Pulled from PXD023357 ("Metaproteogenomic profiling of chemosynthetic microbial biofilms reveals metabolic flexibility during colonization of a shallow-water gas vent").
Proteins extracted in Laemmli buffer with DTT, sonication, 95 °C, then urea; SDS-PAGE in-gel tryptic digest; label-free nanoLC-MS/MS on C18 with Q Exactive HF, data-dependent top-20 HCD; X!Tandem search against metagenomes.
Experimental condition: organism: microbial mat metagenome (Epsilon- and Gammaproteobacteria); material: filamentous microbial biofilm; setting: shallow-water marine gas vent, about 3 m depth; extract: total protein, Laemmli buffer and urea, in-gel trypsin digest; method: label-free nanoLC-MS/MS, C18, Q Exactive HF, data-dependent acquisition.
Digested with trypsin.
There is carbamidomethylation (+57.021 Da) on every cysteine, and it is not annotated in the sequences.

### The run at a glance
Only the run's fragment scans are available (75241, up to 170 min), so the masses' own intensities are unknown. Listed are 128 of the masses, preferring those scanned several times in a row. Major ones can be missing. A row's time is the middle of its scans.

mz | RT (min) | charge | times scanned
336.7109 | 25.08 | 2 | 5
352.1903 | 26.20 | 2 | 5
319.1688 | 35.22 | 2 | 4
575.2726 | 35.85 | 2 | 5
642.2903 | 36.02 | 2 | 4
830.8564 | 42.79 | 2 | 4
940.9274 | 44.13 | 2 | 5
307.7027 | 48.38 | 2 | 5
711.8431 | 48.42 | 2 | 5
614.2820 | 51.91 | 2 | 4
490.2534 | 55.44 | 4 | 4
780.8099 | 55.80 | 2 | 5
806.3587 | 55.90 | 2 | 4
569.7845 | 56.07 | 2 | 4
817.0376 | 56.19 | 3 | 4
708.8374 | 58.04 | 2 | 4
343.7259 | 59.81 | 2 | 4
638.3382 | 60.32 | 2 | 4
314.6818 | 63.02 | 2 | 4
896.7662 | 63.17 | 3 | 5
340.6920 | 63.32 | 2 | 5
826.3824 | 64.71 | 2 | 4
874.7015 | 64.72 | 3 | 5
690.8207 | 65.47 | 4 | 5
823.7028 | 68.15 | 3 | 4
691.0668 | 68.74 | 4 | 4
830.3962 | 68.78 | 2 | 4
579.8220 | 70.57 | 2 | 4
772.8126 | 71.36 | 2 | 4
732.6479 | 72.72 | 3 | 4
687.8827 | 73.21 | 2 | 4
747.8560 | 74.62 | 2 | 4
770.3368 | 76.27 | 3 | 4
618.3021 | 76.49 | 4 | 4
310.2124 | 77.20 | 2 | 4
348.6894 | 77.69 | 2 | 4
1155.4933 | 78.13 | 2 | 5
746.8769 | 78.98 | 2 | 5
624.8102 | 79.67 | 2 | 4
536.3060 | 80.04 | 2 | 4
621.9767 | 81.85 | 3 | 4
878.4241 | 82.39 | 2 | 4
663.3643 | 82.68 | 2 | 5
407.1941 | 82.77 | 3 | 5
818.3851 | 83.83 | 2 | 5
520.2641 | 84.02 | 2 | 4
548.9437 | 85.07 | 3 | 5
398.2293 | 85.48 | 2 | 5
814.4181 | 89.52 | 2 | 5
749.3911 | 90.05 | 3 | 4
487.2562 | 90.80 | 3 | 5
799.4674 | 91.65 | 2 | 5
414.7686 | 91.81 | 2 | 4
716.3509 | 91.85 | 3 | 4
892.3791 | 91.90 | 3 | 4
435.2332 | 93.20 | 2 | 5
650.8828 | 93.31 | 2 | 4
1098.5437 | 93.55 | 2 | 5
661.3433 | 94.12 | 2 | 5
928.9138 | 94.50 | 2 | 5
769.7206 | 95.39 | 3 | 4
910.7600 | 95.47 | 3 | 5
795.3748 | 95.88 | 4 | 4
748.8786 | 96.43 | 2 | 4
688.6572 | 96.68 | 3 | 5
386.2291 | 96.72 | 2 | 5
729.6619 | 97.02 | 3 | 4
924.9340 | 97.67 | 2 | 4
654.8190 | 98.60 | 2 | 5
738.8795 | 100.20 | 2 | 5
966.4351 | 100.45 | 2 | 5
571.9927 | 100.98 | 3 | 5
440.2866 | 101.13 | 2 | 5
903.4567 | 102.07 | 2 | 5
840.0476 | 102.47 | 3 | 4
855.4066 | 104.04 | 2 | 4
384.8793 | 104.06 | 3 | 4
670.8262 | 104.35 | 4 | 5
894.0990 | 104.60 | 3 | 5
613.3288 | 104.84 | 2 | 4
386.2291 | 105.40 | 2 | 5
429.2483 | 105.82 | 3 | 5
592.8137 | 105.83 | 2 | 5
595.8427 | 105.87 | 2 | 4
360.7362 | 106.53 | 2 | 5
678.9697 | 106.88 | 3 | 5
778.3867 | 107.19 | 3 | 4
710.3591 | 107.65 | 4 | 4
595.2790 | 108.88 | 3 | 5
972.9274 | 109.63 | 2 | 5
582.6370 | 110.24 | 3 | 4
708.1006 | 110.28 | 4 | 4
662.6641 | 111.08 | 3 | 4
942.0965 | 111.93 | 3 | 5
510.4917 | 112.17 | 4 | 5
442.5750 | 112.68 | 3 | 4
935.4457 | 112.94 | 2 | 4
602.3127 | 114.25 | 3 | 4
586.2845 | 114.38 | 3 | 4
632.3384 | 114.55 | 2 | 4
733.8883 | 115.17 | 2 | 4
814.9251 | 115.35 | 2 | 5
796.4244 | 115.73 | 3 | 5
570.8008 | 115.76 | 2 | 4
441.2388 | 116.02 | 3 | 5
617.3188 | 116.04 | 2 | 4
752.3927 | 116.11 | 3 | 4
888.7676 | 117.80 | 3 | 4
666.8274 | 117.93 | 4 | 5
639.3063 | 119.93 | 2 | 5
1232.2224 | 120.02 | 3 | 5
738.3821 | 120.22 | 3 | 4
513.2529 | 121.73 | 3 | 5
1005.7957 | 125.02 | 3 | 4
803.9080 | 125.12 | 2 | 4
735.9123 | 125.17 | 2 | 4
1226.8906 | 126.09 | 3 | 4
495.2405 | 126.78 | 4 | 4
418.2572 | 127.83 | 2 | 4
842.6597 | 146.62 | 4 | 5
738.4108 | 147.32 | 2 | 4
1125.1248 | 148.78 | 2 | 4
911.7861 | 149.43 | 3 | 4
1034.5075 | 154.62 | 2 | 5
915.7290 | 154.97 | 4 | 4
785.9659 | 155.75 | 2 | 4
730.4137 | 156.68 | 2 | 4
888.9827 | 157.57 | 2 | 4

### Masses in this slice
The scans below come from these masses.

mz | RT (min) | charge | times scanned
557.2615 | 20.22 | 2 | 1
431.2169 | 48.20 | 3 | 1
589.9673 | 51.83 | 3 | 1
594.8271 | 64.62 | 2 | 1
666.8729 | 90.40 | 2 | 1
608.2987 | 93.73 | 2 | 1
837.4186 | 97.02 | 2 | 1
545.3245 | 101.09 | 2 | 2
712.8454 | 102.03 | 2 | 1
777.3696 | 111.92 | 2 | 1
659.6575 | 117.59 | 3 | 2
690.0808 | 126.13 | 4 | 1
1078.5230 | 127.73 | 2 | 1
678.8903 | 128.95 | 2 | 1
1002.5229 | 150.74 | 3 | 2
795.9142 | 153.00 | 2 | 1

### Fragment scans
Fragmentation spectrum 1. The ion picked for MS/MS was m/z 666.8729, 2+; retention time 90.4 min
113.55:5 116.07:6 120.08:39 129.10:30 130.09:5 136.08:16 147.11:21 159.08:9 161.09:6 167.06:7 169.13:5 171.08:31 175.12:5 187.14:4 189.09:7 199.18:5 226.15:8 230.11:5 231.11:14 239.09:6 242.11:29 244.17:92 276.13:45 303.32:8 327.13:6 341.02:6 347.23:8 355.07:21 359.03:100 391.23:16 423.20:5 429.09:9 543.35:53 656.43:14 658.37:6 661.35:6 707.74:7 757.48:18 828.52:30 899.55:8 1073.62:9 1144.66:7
Sequence: STASSAATLPVSLK
Estimated probability: 0.99
Ion assignments: 129.10 [y1-H2O], 130.09 [y1-NH3], 147.11 [y1], 161.09 [a2], 171.08 [b2-H2O], 189.09 [b2], 230.11 [int. SAA], 242.11 [b3-H2O], 347.23 [y3], 543.35 [y5], 656.43 [y6], 757.48 [y7], 828.52 [y8], 899.55 [y9], 1073.62 [y11], 1144.66 [y12]

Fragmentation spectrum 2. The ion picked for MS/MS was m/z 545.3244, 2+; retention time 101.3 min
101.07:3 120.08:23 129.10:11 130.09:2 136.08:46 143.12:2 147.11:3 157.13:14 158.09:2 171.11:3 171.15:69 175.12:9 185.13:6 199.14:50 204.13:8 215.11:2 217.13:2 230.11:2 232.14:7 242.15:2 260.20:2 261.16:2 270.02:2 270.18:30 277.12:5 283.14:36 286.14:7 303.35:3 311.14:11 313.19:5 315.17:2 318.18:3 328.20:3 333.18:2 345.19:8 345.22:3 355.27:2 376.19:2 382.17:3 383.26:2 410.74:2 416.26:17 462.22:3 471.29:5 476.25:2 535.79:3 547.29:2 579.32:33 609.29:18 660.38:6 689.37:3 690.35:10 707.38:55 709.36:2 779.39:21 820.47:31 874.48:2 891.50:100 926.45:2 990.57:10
Sequence: VVAIQYALGR
Estimated probability: 0.99
Ion assignments: 101.07 [immonium Q], 136.08 [immonium Y], 143.12 [int. VA-CO], 157.13 [int. AI-CO], 158.09 [y1-NH3], 171.11 [int. VA], 171.15 [a2], 175.12 [y1], 185.13 [int. AI], 199.14 [b2], 215.11 [y2-NH3], 232.14 [y2], 242.15 [int. IQ], 270.18 [b3], 313.19 [int. AIQ], 328.20 [y3-NH3], 345.22 [y3], 355.27 [a4], 383.26 [b4], 410.74 [y7++], 416.26 [y4], 476.25 [int. AIQY], 579.32 [y5], 690.35 [y6-NH3], 707.38 [y6], 820.47 [y7], 874.48 [y8-NH3], 891.50 [y8], 990.57 [y9]

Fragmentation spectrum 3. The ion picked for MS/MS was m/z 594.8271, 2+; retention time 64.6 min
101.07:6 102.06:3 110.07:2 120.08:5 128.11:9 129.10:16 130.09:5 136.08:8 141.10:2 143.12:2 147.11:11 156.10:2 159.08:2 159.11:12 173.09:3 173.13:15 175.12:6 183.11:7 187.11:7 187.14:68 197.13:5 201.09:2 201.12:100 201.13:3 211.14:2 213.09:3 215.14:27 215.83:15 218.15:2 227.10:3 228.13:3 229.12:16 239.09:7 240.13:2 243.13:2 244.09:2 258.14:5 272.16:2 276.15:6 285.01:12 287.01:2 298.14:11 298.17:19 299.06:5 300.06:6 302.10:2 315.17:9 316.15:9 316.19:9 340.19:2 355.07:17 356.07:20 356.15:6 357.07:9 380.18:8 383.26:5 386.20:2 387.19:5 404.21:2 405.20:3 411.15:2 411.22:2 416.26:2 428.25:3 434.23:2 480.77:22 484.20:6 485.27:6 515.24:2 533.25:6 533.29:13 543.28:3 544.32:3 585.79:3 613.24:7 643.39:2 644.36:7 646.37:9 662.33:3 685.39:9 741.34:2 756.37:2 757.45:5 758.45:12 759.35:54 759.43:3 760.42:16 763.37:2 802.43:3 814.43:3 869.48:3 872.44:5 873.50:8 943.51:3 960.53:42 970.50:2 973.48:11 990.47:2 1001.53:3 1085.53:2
Sequence: DISLNIKEEK
Estimated probability: 0.99
Ion assignments: 102.06 [immonium E], 129.10 [y1-H2O], 130.09 [y1-NH3], 147.11 [y1], 201.12 [a2], 229.12 [b2], 258.14 [y2-H2O], 276.15 [y2], 298.14 [b3-H2O], 315.17 [int. SLN], 316.15 [b3], 387.19 [y3-H2O], 405.20 [y3], 411.22 [b4-H2O], 428.25 [y7-H2O++], 480.77 [y8++], 485.27 [int. NIKE], 533.29 [y4], 543.28 [b5], 646.37 [y5], 760.42 [y6], 873.50 [y7], 943.51 [y8-NH3], 960.53 [y8]

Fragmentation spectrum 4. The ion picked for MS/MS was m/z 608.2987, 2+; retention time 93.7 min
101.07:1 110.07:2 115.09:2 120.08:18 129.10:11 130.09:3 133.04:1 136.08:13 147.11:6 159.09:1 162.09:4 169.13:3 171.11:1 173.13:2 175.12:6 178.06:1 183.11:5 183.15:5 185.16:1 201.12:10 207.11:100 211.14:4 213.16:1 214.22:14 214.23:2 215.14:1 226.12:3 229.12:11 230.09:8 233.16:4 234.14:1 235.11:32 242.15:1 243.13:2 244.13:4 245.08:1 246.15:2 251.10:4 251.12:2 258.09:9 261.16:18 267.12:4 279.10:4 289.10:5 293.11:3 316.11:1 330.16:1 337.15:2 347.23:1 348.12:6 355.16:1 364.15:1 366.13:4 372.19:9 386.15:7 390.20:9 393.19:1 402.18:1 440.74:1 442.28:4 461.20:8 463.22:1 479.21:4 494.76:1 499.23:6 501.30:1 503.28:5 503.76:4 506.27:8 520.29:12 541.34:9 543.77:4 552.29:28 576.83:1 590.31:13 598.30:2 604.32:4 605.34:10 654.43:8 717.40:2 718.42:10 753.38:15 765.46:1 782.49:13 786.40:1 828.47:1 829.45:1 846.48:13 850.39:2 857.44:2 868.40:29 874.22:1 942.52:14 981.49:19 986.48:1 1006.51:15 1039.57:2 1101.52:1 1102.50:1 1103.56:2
Sequence: no confident match
Part of the spectrum fits: IPCQLVLM(+15.99)AR, 2+, precursor 608.83. Ions: 175.12 [y1], 211.14 [b2], 246.15 [y2], 393.19 [y3], 499.23 [b4], 506.27 [y4], 605.34 [y5], 846.48 [y7], 1006.51 [y8]

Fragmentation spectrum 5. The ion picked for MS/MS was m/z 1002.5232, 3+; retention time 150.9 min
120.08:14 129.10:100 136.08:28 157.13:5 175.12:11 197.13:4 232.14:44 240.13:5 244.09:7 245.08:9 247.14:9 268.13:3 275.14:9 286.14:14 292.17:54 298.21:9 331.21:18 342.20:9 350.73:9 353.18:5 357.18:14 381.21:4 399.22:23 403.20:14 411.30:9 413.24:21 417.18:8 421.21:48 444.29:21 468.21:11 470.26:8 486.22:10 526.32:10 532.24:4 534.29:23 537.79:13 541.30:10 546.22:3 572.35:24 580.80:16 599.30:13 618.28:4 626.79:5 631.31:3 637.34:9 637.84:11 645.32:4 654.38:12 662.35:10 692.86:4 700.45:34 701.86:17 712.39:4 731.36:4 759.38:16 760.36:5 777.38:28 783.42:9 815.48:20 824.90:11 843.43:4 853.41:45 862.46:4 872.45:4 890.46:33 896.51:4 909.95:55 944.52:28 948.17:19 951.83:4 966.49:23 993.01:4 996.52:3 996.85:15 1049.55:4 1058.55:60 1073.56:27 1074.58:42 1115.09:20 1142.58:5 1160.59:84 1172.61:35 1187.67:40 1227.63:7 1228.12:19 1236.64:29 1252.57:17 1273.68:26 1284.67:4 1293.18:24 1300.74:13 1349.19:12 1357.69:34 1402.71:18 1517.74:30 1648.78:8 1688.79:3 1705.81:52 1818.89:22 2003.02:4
Sequence: none found

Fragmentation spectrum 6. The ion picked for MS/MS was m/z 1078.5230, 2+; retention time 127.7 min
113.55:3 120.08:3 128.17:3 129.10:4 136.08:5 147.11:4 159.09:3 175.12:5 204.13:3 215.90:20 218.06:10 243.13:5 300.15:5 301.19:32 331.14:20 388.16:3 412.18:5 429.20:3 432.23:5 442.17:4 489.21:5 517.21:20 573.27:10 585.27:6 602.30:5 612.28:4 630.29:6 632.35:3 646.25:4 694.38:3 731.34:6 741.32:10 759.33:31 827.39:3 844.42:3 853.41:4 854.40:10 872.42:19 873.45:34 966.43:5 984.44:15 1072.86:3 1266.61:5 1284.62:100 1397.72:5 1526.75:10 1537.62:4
Sequence: CGLGEIEIPANEPGSSIMPGK
Estimated probability: 0.99
Ion assignments: 129.10 [y1-H2O], 147.11 [y1], 204.13 [y2], 218.06 [b2], 243.13 [int. EI], 300.15 [int. LGE], 301.19 [y3], 331.14 [b3], 388.16 [b4], 412.18 [int. PANE], 429.20 [int. GEIE], 432.23 [y4], 489.21 [a5], 517.21 [b5], 573.27 [int. PGSSIM], 602.30 [a6], 612.28 [b6-H2O], 630.29 [b6], 632.35 [y6], 731.34 [a7], 741.32 [b7-H2O], 759.33 [b7], 844.42 [a8], 854.40 [b8-H2O], 872.42 [b8], 873.45 [y9], 1266.61 [y13-H2O], 1284.62 [y13], 1397.72 [y14], 1526.75 [y15]

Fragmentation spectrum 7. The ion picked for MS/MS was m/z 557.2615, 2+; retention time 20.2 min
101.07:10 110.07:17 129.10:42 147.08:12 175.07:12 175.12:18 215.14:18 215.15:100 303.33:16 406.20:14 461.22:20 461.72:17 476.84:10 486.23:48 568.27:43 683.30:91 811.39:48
Sequence: SSQKDYTER
Estimated probability: 0.95
Ion assignments: 101.07 [immonium Q], 147.08 [a2], 175.07 [b2], 175.12 [y1], 406.20 [y6++], 461.22 [y7-H2O++], 461.72 [y7-NH3++], 568.27 [y4], 683.30 [y5], 811.39 [y6]

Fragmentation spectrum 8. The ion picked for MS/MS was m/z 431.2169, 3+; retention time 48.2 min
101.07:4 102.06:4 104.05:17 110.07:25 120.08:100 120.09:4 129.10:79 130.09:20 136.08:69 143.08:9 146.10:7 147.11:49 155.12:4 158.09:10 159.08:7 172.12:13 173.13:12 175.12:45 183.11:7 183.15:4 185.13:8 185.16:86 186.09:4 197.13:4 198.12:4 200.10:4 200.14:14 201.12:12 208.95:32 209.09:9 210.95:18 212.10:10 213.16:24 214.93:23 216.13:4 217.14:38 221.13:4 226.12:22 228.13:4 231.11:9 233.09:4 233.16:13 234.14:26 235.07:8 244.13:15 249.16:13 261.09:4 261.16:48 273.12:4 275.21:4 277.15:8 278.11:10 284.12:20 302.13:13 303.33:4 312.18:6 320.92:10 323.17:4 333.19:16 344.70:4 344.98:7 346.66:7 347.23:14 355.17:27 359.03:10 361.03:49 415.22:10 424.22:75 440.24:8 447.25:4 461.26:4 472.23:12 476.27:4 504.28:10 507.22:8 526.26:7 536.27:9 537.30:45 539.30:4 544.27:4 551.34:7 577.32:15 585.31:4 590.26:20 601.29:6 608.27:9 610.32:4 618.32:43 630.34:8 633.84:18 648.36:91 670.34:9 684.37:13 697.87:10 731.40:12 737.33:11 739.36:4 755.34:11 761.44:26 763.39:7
Sequence: KSM(+15.99)SGTFLYNK
Estimated probability: 0.99
Ion assignments: 104.05 [immonium M], 120.08 [immonium F], 129.10 [y1-H2O], 130.09 [y1-NH3], 136.08 [immonium Y], 147.11 [y1], 198.12 [b2-H2O], 216.13 [b2], 244.13 [y2-NH3], 261.16 [y2], 424.22 [y3], 507.22 [b5], 537.30 [y4], 544.27 [b6-CH4SO], 590.26 [b6-H2O], 608.27 [b6], 684.37 [y5], 737.33 [b7-H2O], 755.34 [b7]

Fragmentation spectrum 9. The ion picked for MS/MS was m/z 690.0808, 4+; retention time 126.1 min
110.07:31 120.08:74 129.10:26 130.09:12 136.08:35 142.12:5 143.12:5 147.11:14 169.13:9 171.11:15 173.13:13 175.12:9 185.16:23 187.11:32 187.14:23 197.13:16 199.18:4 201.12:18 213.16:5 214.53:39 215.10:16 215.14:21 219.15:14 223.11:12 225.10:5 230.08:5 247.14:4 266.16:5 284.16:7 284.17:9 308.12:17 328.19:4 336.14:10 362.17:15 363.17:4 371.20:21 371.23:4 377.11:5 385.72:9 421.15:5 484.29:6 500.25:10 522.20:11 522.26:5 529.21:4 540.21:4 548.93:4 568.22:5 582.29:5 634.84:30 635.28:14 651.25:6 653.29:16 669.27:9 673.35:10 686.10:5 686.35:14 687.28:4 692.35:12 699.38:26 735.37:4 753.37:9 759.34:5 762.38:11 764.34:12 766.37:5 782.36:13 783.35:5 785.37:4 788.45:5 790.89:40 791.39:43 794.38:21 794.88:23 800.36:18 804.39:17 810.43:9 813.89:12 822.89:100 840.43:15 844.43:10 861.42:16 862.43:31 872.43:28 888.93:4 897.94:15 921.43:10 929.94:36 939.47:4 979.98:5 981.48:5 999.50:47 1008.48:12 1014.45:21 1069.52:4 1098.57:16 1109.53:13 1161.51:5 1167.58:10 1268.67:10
Sequence: ITSYGMFVDVGGM(+15.99)DGLVHYSQISHK
Estimated probability: 0.99
Ion assignments: 110.07 [immonium H], 120.08 [immonium F], 129.10 [y1-H2O], 130.09 [y1-NH3], 136.08 [immonium Y], 143.12 [int. GL-CO], 147.11 [y1], 171.11 [int. GL], 173.13 [int. IS-CO], 185.16 [int. LV-CO], 187.11 [int. VD-CO], 187.14 [a2], 197.13 [b2-H2O], 201.12 [int. IS], 213.16 [int. LV], 215.10 [int. VD], 215.14 [b2], 219.15 [int. FV-CO], 225.10 [int. SH], 247.14 [int. FV], 266.16 [y2-H2O], 284.16 [b3-H2O], 284.17 [y2], 308.12 [int. SYG], 336.14 [int. GMF], 362.17 [int. FVD], 371.20 [y3], 377.11 [int. GGM(+15.99)D], 484.29 [y4], 500.25 [y8++], 522.26 [b5], 548.93 [y15+++], 634.84 [y11++], 635.28 [b6-H2O], 653.29 [b6], 692.35 [y12++], 699.38 [y6], 762.38 [y14-CH4SO++], 782.36 [b7-H2O], 785.37 [y14-H2O++], 790.89 [y15-CH4SO++], 791.39 [y15-CH4SO++ isotope], 794.38 [y14++], 794.88 [y14++ isotope], 800.36 [b7], 813.89 [y15-H2O++], 822.89 [y15++], 840.43 [y16-CH4SO++], 844.43 [y7-H2O], 862.43 [y7], 872.43 [y16++], 897.94 [y17-CH4SO++], 921.43 [y17-NH3++], 929.94 [y17++], 981.48 [y8-H2O], 999.50 [y8], 1014.45 [b9], 1098.57 [y9], 1109.53 [y20-H2O++], 1268.67 [y11]

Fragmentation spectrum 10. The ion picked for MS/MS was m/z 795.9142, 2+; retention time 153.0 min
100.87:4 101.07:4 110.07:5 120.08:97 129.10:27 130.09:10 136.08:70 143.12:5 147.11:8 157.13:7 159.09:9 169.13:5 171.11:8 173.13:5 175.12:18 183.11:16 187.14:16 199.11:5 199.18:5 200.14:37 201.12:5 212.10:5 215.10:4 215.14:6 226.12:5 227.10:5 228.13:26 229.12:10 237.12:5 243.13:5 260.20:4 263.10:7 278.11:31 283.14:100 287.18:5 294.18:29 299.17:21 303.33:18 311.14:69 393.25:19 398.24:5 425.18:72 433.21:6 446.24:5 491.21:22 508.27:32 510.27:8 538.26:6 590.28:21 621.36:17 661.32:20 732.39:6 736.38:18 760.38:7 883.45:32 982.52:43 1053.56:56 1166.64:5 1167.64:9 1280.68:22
Sequence: FYNVAIFDIDVFK
Estimated probability: 0.99
Ion assignments: 120.08 [immonium F], 129.10 [y1-H2O], 130.09 [y1-NH3], 136.08 [immonium Y], 143.12 [int. VA-CO], 147.11 [y1], 171.11 [int. VA], 201.12 [int. DI-CO], 215.10 [int. DV], 229.12 [int. DI], 263.10 [int. FD], 278.11 [int. YN], 283.14 [a2], 294.18 [y2], 311.14 [b2], 393.25 [y3], 398.24 [int. NVAI], 425.18 [b3], 491.21 [int. FDID], 508.27 [y4], 621.36 [y5], 736.38 [y6], 883.45 [y7], 1166.64 [y10], 1280.68 [y11]

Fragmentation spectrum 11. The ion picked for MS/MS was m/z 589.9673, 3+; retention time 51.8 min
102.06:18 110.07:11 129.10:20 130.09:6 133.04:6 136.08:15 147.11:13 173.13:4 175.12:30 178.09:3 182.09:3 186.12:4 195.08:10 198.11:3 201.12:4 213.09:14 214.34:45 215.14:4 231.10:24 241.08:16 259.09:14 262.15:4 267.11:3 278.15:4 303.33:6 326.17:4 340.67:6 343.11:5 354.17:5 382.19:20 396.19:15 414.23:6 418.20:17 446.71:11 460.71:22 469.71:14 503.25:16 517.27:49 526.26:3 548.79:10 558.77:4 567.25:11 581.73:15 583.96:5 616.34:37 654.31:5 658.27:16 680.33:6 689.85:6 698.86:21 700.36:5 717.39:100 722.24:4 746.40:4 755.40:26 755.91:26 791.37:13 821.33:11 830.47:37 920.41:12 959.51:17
Sequence: unassigned

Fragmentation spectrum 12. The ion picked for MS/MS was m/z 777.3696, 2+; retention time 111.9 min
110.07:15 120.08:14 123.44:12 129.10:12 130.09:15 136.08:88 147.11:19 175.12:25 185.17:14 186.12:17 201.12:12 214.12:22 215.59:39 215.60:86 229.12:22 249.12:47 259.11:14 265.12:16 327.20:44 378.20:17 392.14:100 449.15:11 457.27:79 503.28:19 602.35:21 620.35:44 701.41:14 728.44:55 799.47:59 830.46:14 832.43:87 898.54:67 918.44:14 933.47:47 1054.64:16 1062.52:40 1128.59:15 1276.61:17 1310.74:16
Sequence: unidentified

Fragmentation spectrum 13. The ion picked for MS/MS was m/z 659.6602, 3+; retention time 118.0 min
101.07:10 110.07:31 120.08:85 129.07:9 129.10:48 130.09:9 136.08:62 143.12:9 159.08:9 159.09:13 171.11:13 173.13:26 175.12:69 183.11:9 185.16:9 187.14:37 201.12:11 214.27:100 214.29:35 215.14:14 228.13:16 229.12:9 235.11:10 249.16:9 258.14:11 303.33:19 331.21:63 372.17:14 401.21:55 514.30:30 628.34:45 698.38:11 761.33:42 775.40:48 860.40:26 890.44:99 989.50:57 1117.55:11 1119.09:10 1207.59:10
Sequence: KWQCGTVQVDFNLPER
Estimated probability: 0.99
Ion assignments: 101.07 [immonium Q], 120.08 [immonium F], 159.08 [int. GT], 159.09 [immonium W], 173.13 [int. TV-CO], 175.12 [y1], 183.11 [int. TV-H2O], 201.12 [int. TV], 228.13 [int. VQ], 258.14 [int. GTV], 372.17 [b6-H2O++], 401.21 [y3], 514.30 [y4], 628.34 [y5], 761.33 [b6], 775.40 [y6], 860.40 [b7], 890.44 [y7], 989.50 [y8], 1117.55 [y9]

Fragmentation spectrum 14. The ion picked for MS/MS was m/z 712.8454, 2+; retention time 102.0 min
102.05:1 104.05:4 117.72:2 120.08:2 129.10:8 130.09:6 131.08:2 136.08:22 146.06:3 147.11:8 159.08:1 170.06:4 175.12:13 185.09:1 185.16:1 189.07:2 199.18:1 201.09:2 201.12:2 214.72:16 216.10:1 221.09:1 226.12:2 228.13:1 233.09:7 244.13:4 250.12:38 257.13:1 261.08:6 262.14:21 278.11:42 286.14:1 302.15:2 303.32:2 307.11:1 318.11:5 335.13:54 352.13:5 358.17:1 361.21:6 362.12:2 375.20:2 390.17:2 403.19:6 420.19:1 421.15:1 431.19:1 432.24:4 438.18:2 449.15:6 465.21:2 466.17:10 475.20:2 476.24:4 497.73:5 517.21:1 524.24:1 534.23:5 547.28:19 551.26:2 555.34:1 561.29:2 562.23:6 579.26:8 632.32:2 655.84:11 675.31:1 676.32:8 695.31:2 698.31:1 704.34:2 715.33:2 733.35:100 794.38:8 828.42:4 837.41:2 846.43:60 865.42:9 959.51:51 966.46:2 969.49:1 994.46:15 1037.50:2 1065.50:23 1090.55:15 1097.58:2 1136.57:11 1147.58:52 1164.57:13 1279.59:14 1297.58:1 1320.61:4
Sequence: NYGMLIGEATAER
Estimated probability: 0.99
Ion assignments: 102.05 [immonium E], 104.05 [immonium M], 136.08 [immonium Y], 175.12 [y1], 189.07 [int. GM], 201.09 [int. EA], 221.09 [int. YG], 226.12 [int. ATA-H2O], 244.13 [int. ATA], 250.12 [a2], 261.08 [b2-NH3], 278.11 [b2], 302.15 [int. GML], 318.11 [b3-NH3], 335.13 [b3], 352.13 [int. YGM], 358.17 [y3-NH3], 375.20 [y3], 438.18 [a4], 449.15 [b4-NH3], 465.21 [int. YGML], 466.17 [b4], 476.24 [y4], 547.28 [y5], 551.26 [a5], 562.23 [b5-NH3], 579.26 [b5], 675.31 [b6-NH3], 676.32 [y6], 733.35 [y7], 828.42 [y8-H2O], 846.43 [y8], 959.51 [y9], 1090.55 [y10], 1147.58 [y11]

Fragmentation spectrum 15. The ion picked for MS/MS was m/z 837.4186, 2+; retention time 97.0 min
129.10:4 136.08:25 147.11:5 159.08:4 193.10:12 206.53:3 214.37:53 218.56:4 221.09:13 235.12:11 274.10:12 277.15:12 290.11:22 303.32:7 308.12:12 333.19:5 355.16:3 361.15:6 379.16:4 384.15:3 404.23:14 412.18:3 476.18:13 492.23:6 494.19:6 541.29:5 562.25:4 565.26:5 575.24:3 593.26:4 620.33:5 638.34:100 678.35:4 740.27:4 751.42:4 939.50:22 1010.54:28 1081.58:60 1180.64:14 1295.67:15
Sequence: TNYDDISKVPHAWK
Estimated probability: 0.65
Other candidates: TNDYDISKVPHAWK [0.05]; another sequence or form [0.30]
Ion assignments for the leading candidate: 129.10 [y1-H2O], 136.08 [immonium Y], 147.11 [y1], 333.19 [y2], 361.15 [b3-H2O], 379.16 [b3], 404.23 [y3], 476.18 [b4-H2O], 492.23 [int. PHAW], 494.19 [b4], 541.29 [y4], 638.34 [y5], 1180.64 [y10], 1295.67 [y11]

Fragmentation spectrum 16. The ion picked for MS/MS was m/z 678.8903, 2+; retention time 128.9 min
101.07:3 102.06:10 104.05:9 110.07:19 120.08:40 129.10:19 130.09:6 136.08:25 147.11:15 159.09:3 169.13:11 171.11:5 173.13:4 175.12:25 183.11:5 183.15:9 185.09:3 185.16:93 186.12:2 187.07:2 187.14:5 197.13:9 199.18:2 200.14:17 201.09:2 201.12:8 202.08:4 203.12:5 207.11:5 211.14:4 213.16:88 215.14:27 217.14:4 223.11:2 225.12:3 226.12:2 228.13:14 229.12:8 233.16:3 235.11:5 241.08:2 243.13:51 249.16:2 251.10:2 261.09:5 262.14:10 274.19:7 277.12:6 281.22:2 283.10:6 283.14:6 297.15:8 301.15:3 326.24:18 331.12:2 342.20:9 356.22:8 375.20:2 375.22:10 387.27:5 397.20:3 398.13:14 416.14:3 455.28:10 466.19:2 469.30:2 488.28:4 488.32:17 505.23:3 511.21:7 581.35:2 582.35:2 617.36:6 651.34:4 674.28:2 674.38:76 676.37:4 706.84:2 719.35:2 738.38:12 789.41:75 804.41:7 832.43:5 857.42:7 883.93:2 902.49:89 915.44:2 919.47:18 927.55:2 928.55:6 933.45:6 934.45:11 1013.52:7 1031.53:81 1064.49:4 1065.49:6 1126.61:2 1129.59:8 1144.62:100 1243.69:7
Sequence: LVLELDGETIVR
Estimated probability: 0.99
Ion assignments: 102.06 [immonium E], 175.12 [y1], 185.16 [a2], 187.07 [int. GE], 187.14 [int. TI-CO], 197.13 [int. TI-H2O], 201.12 [int. LD-CO], 213.16 [b2], 215.14 [int. TI], 225.12 [int. LE-H2O], 229.12 [int. LD], 243.13 [int. LE], 274.19 [y2], 326.24 [b3], 342.20 [int. VLE], 356.22 [int. LEL], 387.27 [y3], 455.28 [b4], 488.32 [y4], 617.36 [y5], 674.38 [y6], 789.41 [y7], 902.49 [y8], 1013.52 [y9-H2O], 1031.53 [y9], 1126.61 [y10-H2O], 1144.62 [y10], 1243.69 [y11]

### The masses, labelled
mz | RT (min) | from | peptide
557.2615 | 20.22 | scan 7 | SSQKDYTER
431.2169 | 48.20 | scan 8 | KSM(+15.99)SGTFLYNK
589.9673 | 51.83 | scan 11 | unlabelled
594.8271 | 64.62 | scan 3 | DISLNIKEEK
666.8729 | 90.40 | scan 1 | STASSAATLPVSLK
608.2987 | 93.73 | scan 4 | unlabelled
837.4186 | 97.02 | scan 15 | TNYDDISKVPHAWK (uncertain)
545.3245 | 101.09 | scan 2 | VVAIQYALGR
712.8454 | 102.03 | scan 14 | NYGMLIGEATAER
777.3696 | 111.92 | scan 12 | unlabelled
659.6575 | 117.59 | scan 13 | KWQCGTVQVDFNLPER
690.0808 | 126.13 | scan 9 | ITSYGMFVDVGGM(+15.99)DGLVHYSQISHK
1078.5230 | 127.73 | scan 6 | CGLGEIEIPANEPGSSIMPGK
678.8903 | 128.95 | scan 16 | LVLELDGETIVR
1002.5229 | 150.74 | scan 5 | unlabelled
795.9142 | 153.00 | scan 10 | FYNVAIFDIDVFK